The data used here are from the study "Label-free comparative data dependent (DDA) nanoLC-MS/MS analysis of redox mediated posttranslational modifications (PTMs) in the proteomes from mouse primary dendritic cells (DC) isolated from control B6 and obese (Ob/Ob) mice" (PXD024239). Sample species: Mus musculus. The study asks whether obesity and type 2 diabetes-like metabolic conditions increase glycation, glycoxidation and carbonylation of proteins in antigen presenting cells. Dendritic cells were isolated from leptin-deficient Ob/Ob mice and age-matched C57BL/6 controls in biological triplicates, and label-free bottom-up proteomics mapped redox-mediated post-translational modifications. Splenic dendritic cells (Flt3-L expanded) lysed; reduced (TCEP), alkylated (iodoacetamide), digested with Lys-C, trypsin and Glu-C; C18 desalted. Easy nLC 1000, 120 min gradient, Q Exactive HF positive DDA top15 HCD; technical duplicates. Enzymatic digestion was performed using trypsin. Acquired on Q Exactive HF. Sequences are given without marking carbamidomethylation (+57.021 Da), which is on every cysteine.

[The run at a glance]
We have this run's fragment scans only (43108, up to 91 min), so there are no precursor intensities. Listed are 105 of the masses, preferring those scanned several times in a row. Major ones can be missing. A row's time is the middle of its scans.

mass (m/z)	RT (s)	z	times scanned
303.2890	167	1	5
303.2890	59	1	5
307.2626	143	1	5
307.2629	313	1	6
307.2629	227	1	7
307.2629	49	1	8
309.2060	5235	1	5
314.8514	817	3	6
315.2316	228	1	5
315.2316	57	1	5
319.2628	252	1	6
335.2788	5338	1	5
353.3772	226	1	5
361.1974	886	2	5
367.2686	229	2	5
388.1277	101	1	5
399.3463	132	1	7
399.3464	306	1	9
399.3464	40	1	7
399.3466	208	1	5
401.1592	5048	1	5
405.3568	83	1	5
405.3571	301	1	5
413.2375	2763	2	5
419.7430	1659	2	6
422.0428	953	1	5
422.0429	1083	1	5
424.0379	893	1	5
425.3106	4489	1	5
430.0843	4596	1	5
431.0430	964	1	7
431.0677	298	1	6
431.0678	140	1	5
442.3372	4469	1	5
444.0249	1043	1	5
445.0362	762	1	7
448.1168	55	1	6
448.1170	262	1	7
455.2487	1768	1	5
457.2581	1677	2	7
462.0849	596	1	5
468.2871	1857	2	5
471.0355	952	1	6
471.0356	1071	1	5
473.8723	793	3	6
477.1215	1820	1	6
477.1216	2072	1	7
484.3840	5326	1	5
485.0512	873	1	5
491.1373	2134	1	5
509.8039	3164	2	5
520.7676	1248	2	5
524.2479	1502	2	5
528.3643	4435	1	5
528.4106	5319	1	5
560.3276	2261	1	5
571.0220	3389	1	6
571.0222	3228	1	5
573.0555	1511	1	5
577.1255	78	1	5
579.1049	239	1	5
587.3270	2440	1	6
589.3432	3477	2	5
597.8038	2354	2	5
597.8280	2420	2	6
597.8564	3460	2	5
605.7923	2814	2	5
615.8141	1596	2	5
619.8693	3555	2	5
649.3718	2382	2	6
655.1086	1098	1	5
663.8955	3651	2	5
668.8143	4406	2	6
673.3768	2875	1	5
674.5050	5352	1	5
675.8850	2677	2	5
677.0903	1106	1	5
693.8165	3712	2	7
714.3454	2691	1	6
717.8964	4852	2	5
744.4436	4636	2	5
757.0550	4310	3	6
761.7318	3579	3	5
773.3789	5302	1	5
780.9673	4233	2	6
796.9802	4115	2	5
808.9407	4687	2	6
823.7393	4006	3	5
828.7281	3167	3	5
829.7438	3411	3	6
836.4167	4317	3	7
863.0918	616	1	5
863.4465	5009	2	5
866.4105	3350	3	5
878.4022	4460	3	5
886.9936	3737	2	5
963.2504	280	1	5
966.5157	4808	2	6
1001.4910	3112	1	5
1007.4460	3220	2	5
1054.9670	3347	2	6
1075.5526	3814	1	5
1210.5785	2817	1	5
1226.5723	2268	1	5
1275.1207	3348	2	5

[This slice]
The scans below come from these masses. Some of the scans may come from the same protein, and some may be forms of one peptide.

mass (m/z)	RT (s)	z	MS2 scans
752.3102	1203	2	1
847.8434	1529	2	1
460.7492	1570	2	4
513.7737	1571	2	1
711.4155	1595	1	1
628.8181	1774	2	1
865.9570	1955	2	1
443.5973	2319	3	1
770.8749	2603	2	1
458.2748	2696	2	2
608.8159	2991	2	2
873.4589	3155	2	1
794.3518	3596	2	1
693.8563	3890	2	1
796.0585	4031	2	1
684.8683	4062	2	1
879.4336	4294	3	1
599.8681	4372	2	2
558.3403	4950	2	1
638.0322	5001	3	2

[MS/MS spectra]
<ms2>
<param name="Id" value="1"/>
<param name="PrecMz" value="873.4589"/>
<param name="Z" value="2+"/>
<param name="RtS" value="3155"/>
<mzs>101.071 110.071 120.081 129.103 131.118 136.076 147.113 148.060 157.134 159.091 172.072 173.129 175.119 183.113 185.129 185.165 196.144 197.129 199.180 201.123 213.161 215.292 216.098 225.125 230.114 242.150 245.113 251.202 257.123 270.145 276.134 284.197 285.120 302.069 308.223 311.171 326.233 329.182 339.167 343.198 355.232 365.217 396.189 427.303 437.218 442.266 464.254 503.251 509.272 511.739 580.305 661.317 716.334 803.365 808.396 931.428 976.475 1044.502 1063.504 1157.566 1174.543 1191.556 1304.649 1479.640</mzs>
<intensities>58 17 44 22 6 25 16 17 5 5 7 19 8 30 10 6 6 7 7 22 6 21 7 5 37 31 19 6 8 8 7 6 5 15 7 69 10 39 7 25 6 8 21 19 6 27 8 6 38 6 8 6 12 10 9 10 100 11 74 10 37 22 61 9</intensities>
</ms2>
Best match: VTQILQSPAFREDLE (almost certain)
Protein: Gamma-adducin (Add3, Q9QYB5)
Assigned peaks: 976.475 [y8], 1063.504 [y9], 311.171 [b3-H2O], 1304.649 [y11], 101.071 [immonium Q], 120.081 [immonium F], 329.182 [b3], 1174.543 [y10-NH3], 230.114 [internal TQ], 242.150 [internal QI], 183.113 [b2-H2O], 442.266 [b4], 343.198 [internal TQI], 201.123 [b2], 1191.556 [y10], 173.129 [a2], 148.060 [y1], 716.334 [internal PAFRED], 216.098 [internal QS], 355.232 [internal QIL], 661.317 [y5]

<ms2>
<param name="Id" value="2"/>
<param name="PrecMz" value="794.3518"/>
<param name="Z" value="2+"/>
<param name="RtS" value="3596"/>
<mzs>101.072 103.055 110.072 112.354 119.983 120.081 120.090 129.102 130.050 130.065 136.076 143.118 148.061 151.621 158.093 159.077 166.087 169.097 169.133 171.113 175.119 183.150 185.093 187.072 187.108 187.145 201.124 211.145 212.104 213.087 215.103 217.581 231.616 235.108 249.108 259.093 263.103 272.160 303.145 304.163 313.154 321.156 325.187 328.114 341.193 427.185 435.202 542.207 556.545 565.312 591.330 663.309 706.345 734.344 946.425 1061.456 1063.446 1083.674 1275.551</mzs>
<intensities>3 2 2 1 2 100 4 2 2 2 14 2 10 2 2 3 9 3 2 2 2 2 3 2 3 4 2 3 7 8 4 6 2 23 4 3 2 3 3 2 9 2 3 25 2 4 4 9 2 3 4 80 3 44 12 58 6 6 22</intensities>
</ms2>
Best match: YRDLDAPDDVDFF (almost certain)
Protein: Serrate RNA effector molecule homolog (Srrt, Q99MR6)
Assigned peaks: 120.081 [immonium F], 663.309 [b5], 1061.456 [b9], 734.344 [b6], 328.114 [internal PDD], 235.108 [internal DF-CO], 1275.551 [b11], 136.076 [immonium Y], 946.425 [b8], 166.087 [y1], 313.154 [y2], 542.207 [internal PDDVD], 213.087 [internal PD], 427.185 [internal PDDV], 435.202 [b3], 215.103 [internal DV], 187.108 [internal DV-CO], 303.145 [b2-NH3], 159.077 [internal DA-CO], 169.097 [internal AP], 185.093 [internal PD-CO], 187.072 [internal DA], 263.103 [internal DF]

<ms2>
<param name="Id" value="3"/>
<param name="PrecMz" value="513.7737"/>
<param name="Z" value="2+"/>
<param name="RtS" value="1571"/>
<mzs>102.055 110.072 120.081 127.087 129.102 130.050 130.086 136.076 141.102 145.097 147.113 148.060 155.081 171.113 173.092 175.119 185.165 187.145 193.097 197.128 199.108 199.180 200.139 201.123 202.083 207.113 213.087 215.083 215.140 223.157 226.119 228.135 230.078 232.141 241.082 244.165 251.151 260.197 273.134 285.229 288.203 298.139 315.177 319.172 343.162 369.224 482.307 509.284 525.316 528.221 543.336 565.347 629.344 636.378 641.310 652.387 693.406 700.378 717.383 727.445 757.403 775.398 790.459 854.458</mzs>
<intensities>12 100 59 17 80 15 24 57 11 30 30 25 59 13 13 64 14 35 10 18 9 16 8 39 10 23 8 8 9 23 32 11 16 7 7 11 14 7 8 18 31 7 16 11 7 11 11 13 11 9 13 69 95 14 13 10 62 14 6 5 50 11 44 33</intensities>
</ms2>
Best match: TAPGAPM[Oxidation]LPR (almost certain)
Protein: Spliceosome associated factor 3, U4/U6 recycling protein (Sart3, Q9JLI8)
Assigned peaks: 629.344 [y5], 565.347 [y5-CH4SO], 175.119 [y1], 693.406 [y7-CH4SO], 155.081 [b2-H2O], 757.403 [y7], 790.459 [y8-CH4SO], 854.458 [y8], 226.119 [internal APG], 145.097 [a2], 315.177 [y5^2], 700.378 [y6], 173.092 [b2]

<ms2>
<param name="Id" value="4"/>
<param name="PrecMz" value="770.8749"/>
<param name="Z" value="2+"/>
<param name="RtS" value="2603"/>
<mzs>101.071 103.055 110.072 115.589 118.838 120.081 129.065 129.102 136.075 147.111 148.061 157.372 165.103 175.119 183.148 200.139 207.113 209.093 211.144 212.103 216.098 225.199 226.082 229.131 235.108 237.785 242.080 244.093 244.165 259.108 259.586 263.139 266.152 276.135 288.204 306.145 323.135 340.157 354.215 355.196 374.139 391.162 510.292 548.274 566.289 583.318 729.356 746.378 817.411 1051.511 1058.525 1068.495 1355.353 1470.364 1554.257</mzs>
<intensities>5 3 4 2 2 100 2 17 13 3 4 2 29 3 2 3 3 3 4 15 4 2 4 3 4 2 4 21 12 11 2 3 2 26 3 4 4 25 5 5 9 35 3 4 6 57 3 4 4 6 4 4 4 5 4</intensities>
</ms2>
Best match: FQDVSFAYPNQPK (almost certain)
Protein: Antigen peptide transporter 1 (Tap1, P21958)
Assigned peaks: 120.081 [immonium F], 583.318 [y5], 391.162 [b3], 276.135 [b2], 340.157 [internal PNQ], 244.093 [internal QD], 129.102 [y1-H2O], 212.103 [internal PN], 136.075 [immonium Y], 244.165 [y2], 259.108 [b2-NH3], 374.139 [b3-NH3], 566.289 [y5-NH3], 1051.511 [y9], 355.196 [y3-NH3], 354.215 [y3-H2O], 101.071 [immonium Q], 746.378 [y6], 306.145 [internal SFA], 235.108 [internal SF], 216.098 [internal QD-CO], 817.411 [y7], 207.113 [internal SF-CO], 729.356 [y6-NH3], 147.111 [y1]

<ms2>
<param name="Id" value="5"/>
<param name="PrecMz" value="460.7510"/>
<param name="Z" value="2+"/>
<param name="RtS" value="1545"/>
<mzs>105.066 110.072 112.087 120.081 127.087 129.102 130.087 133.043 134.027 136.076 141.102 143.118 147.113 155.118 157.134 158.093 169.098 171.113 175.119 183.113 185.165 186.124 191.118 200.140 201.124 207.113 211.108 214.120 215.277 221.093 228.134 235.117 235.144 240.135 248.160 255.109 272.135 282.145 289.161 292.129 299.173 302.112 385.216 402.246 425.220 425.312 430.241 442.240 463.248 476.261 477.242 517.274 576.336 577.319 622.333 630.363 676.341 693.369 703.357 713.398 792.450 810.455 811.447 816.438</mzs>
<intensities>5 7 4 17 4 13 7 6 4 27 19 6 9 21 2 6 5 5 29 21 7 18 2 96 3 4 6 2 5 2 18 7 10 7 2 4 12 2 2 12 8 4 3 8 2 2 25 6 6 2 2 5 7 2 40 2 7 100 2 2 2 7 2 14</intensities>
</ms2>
Best match: NIAYGLNR (almost certain)
Protein: Antigen peptide transporter 1 (Tap1, P21958)
Assigned peaks: 693.369 [y6], 200.140 [a2], 622.333 [y5], 175.119 [y1], 136.076 [immonium Y], 228.134 [b2], 292.129 [internal AYG], 272.135 [y2-NH3], 299.173 [b3], 402.246 [y3], 676.341 [y6-NH3], 143.118 [internal GL-CO], 442.240 [y4-NH3], 211.108 [b2-NH3], 158.093 [y1-NH3], 171.113 [internal GL], 112.087 [immonium R-NH3], 385.216 [y3-NH3], 282.145 [b3-NH3], 289.161 [y2], 221.093 [internal YG]

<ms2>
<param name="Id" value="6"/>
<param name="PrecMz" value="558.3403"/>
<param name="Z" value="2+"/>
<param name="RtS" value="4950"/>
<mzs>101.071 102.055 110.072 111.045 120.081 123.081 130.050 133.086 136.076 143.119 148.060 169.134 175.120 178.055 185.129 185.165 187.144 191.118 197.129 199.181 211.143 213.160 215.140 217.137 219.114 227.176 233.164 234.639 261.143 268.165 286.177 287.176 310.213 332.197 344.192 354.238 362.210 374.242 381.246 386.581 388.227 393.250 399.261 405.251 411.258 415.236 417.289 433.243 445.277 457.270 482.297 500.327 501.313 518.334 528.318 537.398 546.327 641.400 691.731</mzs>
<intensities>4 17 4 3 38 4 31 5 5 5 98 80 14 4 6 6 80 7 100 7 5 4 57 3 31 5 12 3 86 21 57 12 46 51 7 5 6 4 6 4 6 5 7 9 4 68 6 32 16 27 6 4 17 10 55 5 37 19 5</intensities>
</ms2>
Best match: TLAFLIPVIE (almost certain)
Protein: ATP-dependent RNA helicase DDX18 (Ddx18, Q8K363)
Assigned peaks: 197.129 [b2-H2O], 148.060 [y1], 261.143 [y2], 187.144 [a2], 415.236 [b4-H2O], 215.140 [b2], 286.177 [b3], 528.318 [b5-H2O], 332.197 [internal LAF], 310.213 [internal IPV], 120.081 [immonium F], 546.327 [b5], 433.243 [b4], 219.114 [internal AF], 130.050 [y1-H2O], 457.270 [y4], 268.165 [b3-H2O], 641.400 [b6-H2O], 102.055 [immonium E], 518.334 [a5], 405.251 [a4], 191.118 [internal AF-CO], 199.181 [internal LI-CO], 185.129 [internal LA], 185.165 [internal VI-CO], 211.143 [internal IP], 227.176 [internal LI], 374.242 [internal FLI], 213.160 [internal VI]

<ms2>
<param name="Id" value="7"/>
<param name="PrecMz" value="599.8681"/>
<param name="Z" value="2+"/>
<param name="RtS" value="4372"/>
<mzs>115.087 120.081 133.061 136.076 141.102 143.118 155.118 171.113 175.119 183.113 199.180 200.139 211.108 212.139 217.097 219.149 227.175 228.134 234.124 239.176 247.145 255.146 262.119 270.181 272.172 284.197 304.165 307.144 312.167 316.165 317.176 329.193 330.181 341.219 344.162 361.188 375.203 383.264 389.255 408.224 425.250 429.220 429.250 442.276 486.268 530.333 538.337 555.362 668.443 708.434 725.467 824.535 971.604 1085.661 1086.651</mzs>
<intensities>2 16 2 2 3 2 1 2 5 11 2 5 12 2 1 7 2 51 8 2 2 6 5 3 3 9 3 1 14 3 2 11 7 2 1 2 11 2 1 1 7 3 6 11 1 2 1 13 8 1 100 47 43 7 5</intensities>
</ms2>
Best match: INFVGLLIGPR (almost certain)
Protein: Splicing factor 1 (Sf1, Q64213)
Assigned peaks: 725.467 [y7], 228.134 [b2], 824.535 [y8], 971.604 [y9], 120.081 [immonium F], 312.167 [y3-NH3], 555.362 [y5], 211.108 [b2-NH3], 375.203 [b3], 329.193 [y3], 442.276 [y4], 284.197 [internal GLL], 668.443 [y6], 234.124 [internal NF-CO], 425.250 [y4-NH3], 219.149 [internal FV-CO], 255.146 [y2-NH3], 175.119 [y1], 200.139 [a2], 262.119 [internal NF], 272.172 [y2], 304.165 [internal FVG], 270.181 [internal VGL], 361.188 [internal NFV], 247.145 [internal FV], 383.264 [internal VGLL], 143.118 [internal GL-CO], 227.175 [internal LL], 199.180 [internal LL-CO], 171.113 [internal GL], 708.434 [y7-NH3], 538.337 [y5-NH3]

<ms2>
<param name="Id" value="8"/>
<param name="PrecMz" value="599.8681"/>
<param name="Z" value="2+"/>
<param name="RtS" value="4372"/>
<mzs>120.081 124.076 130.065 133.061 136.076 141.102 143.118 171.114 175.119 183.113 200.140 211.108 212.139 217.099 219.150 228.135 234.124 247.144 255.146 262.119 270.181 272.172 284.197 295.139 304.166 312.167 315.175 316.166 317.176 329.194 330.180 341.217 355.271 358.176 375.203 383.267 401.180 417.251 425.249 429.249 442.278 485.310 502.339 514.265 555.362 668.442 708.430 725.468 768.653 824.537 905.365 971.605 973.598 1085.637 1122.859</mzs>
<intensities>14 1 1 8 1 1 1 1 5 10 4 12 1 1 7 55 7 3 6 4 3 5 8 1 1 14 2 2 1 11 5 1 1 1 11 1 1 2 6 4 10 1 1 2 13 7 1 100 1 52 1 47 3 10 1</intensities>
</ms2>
Same precursor as scan 7 and at about the same time. The peaks in common include that scan's y2, y3, y4, y5, y6, y7, y8 and y9.
Best match: INFVGLLIGPR (almost certain)
Protein: Splicing factor 1 (Sf1, Q64213)
Assigned peaks: 725.468 [y7], 228.135 [b2], 824.537 [y8], 971.605 [y9], 312.167 [y3-NH3], 120.081 [immonium F], 555.362 [y5], 211.108 [b2-NH3], 375.203 [b3], 329.194 [y3], 442.278 [y4], 284.197 [internal GLL], 219.150 [internal FV-CO], 668.442 [y6], 234.124 [internal NF-CO], 425.249 [y4-NH3], 255.146 [y2-NH3], 272.172 [y2], 175.119 [y1], 262.119 [internal NF], 200.140 [a2], 270.181 [internal VGL], 247.144 [internal FV], 514.265 [b5-NH3], 417.251 [internal FVGL], 304.166 [internal FVG], 383.267 [internal VGLL], 358.176 [b3-NH3], 171.114 [internal GL], 143.118 [internal GL-CO]

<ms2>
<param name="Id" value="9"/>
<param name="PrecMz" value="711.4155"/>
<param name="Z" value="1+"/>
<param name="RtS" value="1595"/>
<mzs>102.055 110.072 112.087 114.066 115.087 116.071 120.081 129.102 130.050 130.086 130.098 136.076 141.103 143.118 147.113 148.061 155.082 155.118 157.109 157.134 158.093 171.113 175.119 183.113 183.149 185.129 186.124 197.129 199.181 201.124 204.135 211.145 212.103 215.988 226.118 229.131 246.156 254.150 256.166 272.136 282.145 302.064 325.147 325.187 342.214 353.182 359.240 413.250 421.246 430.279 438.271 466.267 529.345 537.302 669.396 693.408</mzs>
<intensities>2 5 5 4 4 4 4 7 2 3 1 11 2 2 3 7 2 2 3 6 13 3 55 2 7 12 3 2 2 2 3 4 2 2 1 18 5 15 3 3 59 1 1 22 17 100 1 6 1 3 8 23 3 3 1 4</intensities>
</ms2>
Best match: [Gln->pyro-Glu]-QAVALAR (almost certain)
Protein: Antigen peptide transporter 1 (Tap1, P21958)
Assigned peaks: 353.182 [b4], 282.145 [b3], 175.119 [y1], 466.267 [b5], 325.187 [a4], 254.150 [a3], 185.129 [internal AL], 438.271 [a5], 413.250 [y4-NH3], 157.134 [internal AL-CO], 246.156 [y2], 112.087 [immonium R-NH3], 693.408 [prec-H2O], 430.279 [y4], 157.109 [y1-H2O], 171.113 [internal AV], 537.302 [b6], 256.166 [internal ALA], 529.345 [y5], 143.118 [internal AV-CO], 155.082 [a2], 359.240 [y3]

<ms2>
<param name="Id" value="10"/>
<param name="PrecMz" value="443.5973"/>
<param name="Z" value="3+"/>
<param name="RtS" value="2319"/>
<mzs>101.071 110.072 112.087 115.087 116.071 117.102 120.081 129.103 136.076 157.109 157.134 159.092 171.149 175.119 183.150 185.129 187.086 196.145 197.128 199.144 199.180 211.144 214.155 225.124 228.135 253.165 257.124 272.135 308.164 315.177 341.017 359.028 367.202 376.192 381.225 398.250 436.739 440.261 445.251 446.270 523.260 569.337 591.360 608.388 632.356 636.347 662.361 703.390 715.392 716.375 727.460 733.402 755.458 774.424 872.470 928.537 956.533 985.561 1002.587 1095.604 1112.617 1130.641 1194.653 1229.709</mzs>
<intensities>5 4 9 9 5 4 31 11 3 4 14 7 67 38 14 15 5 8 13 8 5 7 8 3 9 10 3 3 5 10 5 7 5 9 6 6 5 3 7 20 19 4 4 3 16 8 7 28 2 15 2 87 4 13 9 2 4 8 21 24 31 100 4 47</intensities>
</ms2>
Best match: VVQIRPIFSNR (almost certain)
Protein: Spliceosome associated factor 3, U4/U6 recycling protein (Sart3, Q9JLI8)
Assigned peaks: 1130.641 [y9], 733.402 [y6], 171.149 [a2], 1229.709 [y10], 175.119 [y1], 120.081 [immonium F], 1112.617 [y9-H2O], 1002.587 [y8], 523.260 [y4], 716.375 [y6-NH3], 183.150 [internal PI-CO], 376.192 [y3], 872.470 [y7-NH3], 112.087 [immonium R-NH3], 228.135 [internal VQ], 199.144 [b2], 636.347 [y5], 985.561 [y8-NH3], 445.251 [y7^2], 211.144 [internal PI], 398.250 [internal QIR], 436.739 [y7-NH3^2], 367.202 [y6^2], 101.071 [immonium Q], 157.109 [y1-H2O], 272.135 [y2-NH3], 715.392 [y6-H2O]

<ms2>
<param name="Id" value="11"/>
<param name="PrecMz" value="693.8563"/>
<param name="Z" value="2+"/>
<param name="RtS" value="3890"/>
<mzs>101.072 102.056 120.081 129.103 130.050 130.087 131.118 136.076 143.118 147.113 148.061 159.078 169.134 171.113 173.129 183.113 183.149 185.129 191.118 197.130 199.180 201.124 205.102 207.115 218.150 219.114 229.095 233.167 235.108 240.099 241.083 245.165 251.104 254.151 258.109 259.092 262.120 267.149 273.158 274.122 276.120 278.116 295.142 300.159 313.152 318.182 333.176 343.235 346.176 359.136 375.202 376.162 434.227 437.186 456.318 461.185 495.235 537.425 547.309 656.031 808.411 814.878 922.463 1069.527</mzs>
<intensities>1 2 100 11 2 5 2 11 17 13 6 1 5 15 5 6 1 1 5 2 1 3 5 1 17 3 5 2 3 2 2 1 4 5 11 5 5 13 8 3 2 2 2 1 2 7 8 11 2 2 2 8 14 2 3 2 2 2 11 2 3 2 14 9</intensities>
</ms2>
Best match: VAFFNNFLTDAK (almost certain)
Protein: Serrate RNA effector molecule homolog (Srrt, Q99MR6)
Assigned peaks: 120.081 [immonium F], 143.118 [a2], 218.150 [y2], 171.113 [b2], 434.227 [y4], 922.463 [y8], 147.113 [y1], 267.149 [internal FF-CO], 547.309 [y5], 129.103 [y1-H2O], 1069.527 [y9], 376.162 [internal FNN], 333.176 [y3], 318.182 [b3], 191.118 [internal AF-CO], 262.120 [internal FN], 229.095 [internal NN], 130.087 [y1-NH3], 808.411 [y7], 201.124 [y2-NH3], 219.114 [internal AF], 295.142 [internal FF], 375.202 [internal NFL]

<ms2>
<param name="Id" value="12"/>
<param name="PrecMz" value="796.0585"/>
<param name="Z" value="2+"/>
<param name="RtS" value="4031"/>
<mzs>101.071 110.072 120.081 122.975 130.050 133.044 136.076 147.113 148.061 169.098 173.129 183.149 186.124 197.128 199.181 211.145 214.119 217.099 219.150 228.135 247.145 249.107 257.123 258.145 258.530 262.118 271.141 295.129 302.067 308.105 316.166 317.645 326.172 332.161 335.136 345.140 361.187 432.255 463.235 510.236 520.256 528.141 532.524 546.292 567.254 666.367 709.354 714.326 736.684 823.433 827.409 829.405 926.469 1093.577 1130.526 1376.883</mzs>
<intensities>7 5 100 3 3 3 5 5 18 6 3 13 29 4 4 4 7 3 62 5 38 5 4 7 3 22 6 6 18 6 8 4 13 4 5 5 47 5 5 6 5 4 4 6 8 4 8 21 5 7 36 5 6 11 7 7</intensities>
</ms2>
Best match: unassigned

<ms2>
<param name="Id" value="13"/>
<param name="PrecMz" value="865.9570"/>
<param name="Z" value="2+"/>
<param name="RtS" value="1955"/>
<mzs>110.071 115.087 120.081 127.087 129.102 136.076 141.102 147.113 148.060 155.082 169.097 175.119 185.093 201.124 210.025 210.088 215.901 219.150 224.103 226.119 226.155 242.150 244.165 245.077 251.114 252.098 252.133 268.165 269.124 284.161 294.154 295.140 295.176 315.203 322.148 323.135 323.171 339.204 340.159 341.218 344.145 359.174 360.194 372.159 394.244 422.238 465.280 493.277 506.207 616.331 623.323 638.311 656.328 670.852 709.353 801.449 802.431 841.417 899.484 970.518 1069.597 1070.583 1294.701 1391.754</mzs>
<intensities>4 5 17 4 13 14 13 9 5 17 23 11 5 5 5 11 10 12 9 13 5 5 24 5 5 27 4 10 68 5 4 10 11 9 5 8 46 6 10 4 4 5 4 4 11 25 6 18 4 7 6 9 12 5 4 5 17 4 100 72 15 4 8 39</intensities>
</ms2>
Best match: NGPAPGPAVAPSVATEAPK (almost certain)
Protein: Spliceosome associated factor 3, U4/U6 recycling protein (Sart3, Q9JLI8)
Assigned peaks: 899.484 [y9], 970.518 [y10], 269.124 [b3], 323.171 [internal GPAP], 1391.754 [y15], 252.098 [b3-NH3], 422.238 [internal PGPAV], 244.165 [y2], 169.097 [internal PA], 493.277 [internal PGPAVA], 802.431 [y8], 155.082 [internal GP], 1069.597 [y11], 141.102 [internal PA-CO], 226.119 [internal GPA], 129.102 [y1-H2O], 268.165 [internal PAV], 340.159 [b4], 147.113 [y1], 315.203 [y3], 1294.701 [y14], 323.135 [b4-NH3], 616.331 [y6], 339.204 [internal PAVA], 284.161 [internal PSV], 226.155 [y2-H2O], 322.148 [b4-H2O], 242.150 [internal AVA], 185.093 [internal PS], 251.114 [b3-H2O], 127.087 [internal GP-CO], 252.133 [internal PGP]

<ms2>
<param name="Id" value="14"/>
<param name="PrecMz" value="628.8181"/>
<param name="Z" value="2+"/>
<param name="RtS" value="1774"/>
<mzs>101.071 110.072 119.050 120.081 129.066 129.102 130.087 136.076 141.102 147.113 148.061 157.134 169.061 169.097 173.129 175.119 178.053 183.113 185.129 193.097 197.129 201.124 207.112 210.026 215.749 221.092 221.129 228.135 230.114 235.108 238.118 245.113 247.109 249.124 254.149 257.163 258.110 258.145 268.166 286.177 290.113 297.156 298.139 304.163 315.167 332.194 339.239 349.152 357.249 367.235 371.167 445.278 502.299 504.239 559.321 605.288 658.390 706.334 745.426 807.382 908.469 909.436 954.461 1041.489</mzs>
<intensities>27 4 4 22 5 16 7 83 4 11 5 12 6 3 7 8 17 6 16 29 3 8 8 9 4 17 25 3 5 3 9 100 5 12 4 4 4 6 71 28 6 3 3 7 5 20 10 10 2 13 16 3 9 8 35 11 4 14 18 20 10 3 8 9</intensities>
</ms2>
Best match: YGQYSVGGIGQK (almost certain)
Protein: Spliceosome associated factor 3, U4/U6 recycling protein (Sart3, Q9JLI8)
Assigned peaks: 136.076 [immonium Y], 559.321 [y6], 193.097 [a2], 101.071 [immonium Q], 332.194 [y3], 745.426 [y8], 221.092 [b2], 129.102 [y1-H2O], 147.113 [y1], 349.152 [b3], 502.299 [y5], 130.087 [y1-NH3], 258.145 [y2-NH3], 315.167 [y3-NH3], 257.163 [y2-H2O], 658.390 [y7], 445.278 [y4], 228.135 [internal GGI]

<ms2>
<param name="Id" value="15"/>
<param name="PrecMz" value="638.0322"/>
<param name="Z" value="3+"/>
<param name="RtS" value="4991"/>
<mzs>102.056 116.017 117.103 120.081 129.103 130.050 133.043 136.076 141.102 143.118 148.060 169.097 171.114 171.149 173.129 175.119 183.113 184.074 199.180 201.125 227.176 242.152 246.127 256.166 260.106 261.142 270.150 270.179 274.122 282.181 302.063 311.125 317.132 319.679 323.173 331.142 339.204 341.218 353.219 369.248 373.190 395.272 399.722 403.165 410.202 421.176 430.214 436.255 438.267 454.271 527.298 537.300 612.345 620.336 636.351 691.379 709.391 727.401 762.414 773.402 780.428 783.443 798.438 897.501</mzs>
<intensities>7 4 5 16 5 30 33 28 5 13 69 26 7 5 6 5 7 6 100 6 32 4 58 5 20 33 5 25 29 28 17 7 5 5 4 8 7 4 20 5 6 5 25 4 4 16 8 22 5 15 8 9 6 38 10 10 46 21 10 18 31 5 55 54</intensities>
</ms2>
Best match: not identified

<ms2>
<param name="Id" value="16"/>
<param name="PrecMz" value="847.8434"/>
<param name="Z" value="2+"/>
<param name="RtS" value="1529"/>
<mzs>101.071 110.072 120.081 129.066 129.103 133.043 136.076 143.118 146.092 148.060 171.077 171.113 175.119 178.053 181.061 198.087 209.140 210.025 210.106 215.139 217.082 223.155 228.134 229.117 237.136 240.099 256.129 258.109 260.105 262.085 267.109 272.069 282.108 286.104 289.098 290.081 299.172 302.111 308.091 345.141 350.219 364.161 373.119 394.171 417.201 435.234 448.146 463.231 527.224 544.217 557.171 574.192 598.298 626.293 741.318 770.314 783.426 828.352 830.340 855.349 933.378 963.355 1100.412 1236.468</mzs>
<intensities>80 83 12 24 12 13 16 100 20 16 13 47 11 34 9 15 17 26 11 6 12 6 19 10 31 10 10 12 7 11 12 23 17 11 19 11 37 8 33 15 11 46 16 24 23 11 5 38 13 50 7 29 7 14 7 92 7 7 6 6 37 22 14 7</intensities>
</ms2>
Best match: AVQCTSDYPEHVCE (almost certain)
Protein: Spliceosome associated factor 3, U4/U6 recycling protein (Sart3, Q9JLI8)
Assigned peaks: 143.118 [a2], 770.314 [y6], 110.072 [immonium H], 101.071 [immonium Q], 544.217 [y4], 171.113 [b2], 364.161 [internal PEH], 463.231 [internal PEHV], 933.378 [y7], 299.172 [b3], 308.091 [y2], 148.060 [y1], 136.076 [immonium Y], 133.043 [immonium C(cam)], 527.224 [internal YPEH], 290.081 [y2-H2O]

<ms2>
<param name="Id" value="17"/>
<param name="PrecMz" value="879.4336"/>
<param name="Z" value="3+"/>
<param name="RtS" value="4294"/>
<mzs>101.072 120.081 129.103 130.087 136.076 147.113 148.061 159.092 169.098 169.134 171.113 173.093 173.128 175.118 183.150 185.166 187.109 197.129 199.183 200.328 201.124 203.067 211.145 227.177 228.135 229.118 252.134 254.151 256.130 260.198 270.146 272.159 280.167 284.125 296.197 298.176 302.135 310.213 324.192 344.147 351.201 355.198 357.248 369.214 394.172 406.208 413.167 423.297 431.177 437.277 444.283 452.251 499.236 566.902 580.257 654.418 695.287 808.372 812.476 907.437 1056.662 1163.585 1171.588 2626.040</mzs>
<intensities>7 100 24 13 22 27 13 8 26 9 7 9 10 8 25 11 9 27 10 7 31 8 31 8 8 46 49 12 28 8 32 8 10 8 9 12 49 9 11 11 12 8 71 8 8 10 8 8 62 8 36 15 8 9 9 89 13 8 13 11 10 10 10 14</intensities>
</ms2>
Best match: SDVEIPATVTAFSFEDDSAPLSPLK (highly likely)
Protein: Gamma-adducin (Add3, Q9QYB5)
Assigned peaks: 120.081 [immonium F], 654.418 [y6], 357.248 [y3], 431.177 [b4], 252.134 [internal PAT-H2O], 302.135 [b3], 229.118 [internal VE], 444.283 [y4], 270.146 [internal PAT], 201.124 [internal TV], 211.145 [internal IP], 256.130 [internal SAP], 147.113 [y1], 169.098 [internal PA], 183.150 [internal IP-CO], 129.103 [y1-H2O], 130.087 [y1-NH3], 254.151 [internal ATV-H2O], 298.176 [internal PLS], 344.147 [internal DVE], 1171.588 [y11], 280.167 [internal PLS-H2O], 173.128 [internal TV-CO], 173.093 [internal AT], 413.167 [b4-H2O], 284.125 [b3-H2O], 272.159 [internal ATV], 203.067 [b2], 369.214 [internal PATV], 260.198 [y2]

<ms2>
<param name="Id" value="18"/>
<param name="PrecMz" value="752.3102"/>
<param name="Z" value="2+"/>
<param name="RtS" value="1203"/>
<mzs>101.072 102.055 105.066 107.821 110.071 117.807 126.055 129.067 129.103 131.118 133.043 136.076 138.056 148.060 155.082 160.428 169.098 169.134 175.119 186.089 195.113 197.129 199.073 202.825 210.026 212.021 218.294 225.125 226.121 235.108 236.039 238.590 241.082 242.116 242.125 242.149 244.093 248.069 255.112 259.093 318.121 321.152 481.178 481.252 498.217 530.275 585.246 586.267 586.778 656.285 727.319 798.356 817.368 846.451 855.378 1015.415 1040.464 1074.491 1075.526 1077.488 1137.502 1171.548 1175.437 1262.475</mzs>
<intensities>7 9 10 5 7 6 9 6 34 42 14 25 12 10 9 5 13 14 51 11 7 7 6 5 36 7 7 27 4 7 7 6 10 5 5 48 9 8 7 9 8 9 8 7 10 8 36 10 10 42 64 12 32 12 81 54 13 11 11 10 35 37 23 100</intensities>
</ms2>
Best match: LQSCCGAAASYCR (almost certain)
Protein: Speckle targeted PIP5K1A-regulated poly(A) polymerase (Tut1, Q8R3F9)
Assigned peaks: 1262.475 [y11], 855.378 [y8], 727.319 [y6], 1015.415 [y9], 175.119 [y1], 242.149 [b2], 656.285 [y5], 585.246 [y4], 225.125 [b2-NH3], 136.076 [immonium Y], 1175.437 [y10], 133.043 [immonium C(cam)], 798.356 [y7], 498.217 [y3], 248.069 [internal SC], 318.121 [y2-NH3], 101.072 [immonium Q], 129.067 [internal GA]

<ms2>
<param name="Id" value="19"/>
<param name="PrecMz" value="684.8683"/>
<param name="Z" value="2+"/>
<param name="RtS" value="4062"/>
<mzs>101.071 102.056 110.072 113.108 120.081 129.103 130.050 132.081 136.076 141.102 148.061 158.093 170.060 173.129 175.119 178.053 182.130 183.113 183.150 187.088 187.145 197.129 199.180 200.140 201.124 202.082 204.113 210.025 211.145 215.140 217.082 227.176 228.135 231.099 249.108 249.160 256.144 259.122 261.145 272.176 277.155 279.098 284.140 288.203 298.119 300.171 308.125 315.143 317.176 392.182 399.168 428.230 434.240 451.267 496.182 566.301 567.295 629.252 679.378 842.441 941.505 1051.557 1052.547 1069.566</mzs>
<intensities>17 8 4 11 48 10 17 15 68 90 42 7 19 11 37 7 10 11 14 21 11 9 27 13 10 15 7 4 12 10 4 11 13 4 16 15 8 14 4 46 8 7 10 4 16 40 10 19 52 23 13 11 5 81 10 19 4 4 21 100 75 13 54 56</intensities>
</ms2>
Best match: IWQVYLDYLR (almost certain)
Protein: Spliceosome associated factor 3, U4/U6 recycling protein (Sart3, Q9JLI8)
Assigned peaks: 842.441 [y6], 451.267 [y3], 941.505 [y7], 136.076 [immonium Y], 1069.566 [y8], 1052.547 [y8-NH3], 272.176 [a2], 300.171 [b2], 175.119 [y1], 392.182 [internal YLD], 679.378 [y5], 315.143 [internal WQ], 101.071 [immonium Q], 249.160 [internal YL-CO], 200.140 [internal QV-CO], 1051.557 [y8-H2O], 228.135 [internal QV], 428.230 [b3], 277.155 [internal YL], 158.093 [y1-NH3], 279.098 [internal DY], 434.240 [y3-NH3], 288.203 [y2]

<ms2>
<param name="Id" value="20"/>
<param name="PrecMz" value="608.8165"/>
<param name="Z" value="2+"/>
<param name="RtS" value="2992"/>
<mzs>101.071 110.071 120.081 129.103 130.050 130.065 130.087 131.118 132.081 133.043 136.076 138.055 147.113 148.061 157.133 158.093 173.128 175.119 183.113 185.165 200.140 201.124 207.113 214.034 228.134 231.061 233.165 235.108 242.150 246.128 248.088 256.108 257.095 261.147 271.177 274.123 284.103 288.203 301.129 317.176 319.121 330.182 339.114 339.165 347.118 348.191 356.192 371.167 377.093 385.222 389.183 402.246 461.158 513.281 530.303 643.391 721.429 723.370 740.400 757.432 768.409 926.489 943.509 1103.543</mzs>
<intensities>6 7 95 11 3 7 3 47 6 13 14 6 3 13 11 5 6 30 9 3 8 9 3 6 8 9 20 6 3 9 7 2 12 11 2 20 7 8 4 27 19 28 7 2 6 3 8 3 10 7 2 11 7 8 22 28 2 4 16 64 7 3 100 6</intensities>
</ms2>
Best match: ICWNLQNIR (almost certain)
Protein: Serrate RNA effector molecule homolog (Srrt, Q99MR6)
Assigned peaks: 943.509 [y7], 757.432 [y6], 175.119 [y1], 643.391 [y5], 530.303 [y4], 274.123 [b2], 740.400 [y6-NH3], 133.043 [immonium C(cam)], 402.246 [y3], 246.128 [a2], 513.281 [y4-NH3], 288.203 [y2], 356.192 [internal NLQ], 461.158 [internal CWN], 385.222 [y3-NH3], 101.071 [immonium Q], 1103.543 [y8], 158.093 [y1-NH3], 926.489 [y7-NH3], 256.108 [b2-H2O], 271.177 [y2-NH3]

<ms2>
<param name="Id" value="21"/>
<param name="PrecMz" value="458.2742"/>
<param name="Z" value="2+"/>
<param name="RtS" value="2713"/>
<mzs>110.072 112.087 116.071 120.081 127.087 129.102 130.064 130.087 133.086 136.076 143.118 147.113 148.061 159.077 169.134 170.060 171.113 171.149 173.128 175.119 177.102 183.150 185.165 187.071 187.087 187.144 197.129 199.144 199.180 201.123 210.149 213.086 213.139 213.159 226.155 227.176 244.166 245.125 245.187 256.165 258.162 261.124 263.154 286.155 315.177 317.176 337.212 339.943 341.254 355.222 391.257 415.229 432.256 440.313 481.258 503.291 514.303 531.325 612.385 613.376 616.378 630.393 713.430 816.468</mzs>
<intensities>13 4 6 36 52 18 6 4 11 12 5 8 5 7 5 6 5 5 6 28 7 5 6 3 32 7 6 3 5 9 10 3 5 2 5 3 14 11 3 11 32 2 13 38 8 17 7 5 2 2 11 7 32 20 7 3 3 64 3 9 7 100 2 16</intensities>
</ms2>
Best match: VWVVGLSR (almost certain)
Protein: Antigen peptide transporter 1 (Tap1, P21958)
Assigned peaks: 630.393 [y6], 531.325 [y5], 286.155 [b2], 258.162 [a2], 432.256 [y4], 175.119 [y1], 816.468 [y7], 245.125 [y2-NH3], 256.165 [internal VVG], 201.123 [internal LS], 415.229 [y4-NH3], 173.128 [internal LS-CO], 171.149 [internal VV-CO], 171.113 [internal GL], 143.118 [internal GL-CO], 112.087 [immonium R-NH3], 612.385 [y6-H2O], 199.144 [internal VV], 514.303 [y5-NH3]

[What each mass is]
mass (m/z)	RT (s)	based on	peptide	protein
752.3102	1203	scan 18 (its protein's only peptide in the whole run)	LQSCCGAAASYCR	Tut1 (rests on one peptide)
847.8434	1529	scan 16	AVQCTSDYPEHVCE	Sart3
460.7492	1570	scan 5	NIAYGLNR	Tap1
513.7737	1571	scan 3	TAPGAPM[Oxidation]LPR	Sart3
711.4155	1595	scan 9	[Gln->pyro-Glu]-QAVALAR	Tap1
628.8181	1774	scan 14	YGQYSVGGIGQK	Sart3
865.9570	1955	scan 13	NGPAPGPAVAPSVATEAPK	Sart3
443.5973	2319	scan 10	VVQIRPIFSNR	Sart3
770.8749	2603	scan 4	FQDVSFAYPNQPK	Tap1
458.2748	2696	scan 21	VWVVGLSR	Tap1
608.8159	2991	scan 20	ICWNLQNIR	Srrt
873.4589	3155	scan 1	VTQILQSPAFREDLE	Add3
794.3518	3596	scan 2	YRDLDAPDDVDFF	Srrt
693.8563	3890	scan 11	VAFFNNFLTDAK	Srrt
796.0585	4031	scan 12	unknown	-
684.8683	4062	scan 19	IWQVYLDYLR	Sart3
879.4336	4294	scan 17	SDVEIPATVTAFSFEDDSAPLSPLK	Add3
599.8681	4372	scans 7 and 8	INFVGLLIGPR	Sf1
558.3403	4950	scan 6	TLAFLIPVIE	Ddx18
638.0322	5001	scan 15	unknown	-

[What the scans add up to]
- Scans 1 and 17: 2 peptides of Gamma-adducin (Add3, Q9QYB5). These scans cover residues 58-72 and 402-426 of its 706 residues.
- Scans 2, 11 and 20: 3 peptides of Serrate RNA effector molecule homolog (Srrt, Q99MR6). These scans cover residues 477-485, 746-757 and 863-875 of its 875 residues.
- Scans 3, 10, 13, 14, 16 and 19: 6 peptides of Spliceosome associated factor 3, U4/U6 recycling protein (Sart3, Q9JLI8). These scans cover residues 190-201, 421-430, 535-548, 732-742, 891-900 and 931-949 of its 962 residues.
- Scans 4, 5, 9 and 21: 4 peptides of Antigen peptide transporter 1 (Tap1, P21958). These scans cover residues 40-47, 481-493, 574-581 and 625-631 of its 724 residues.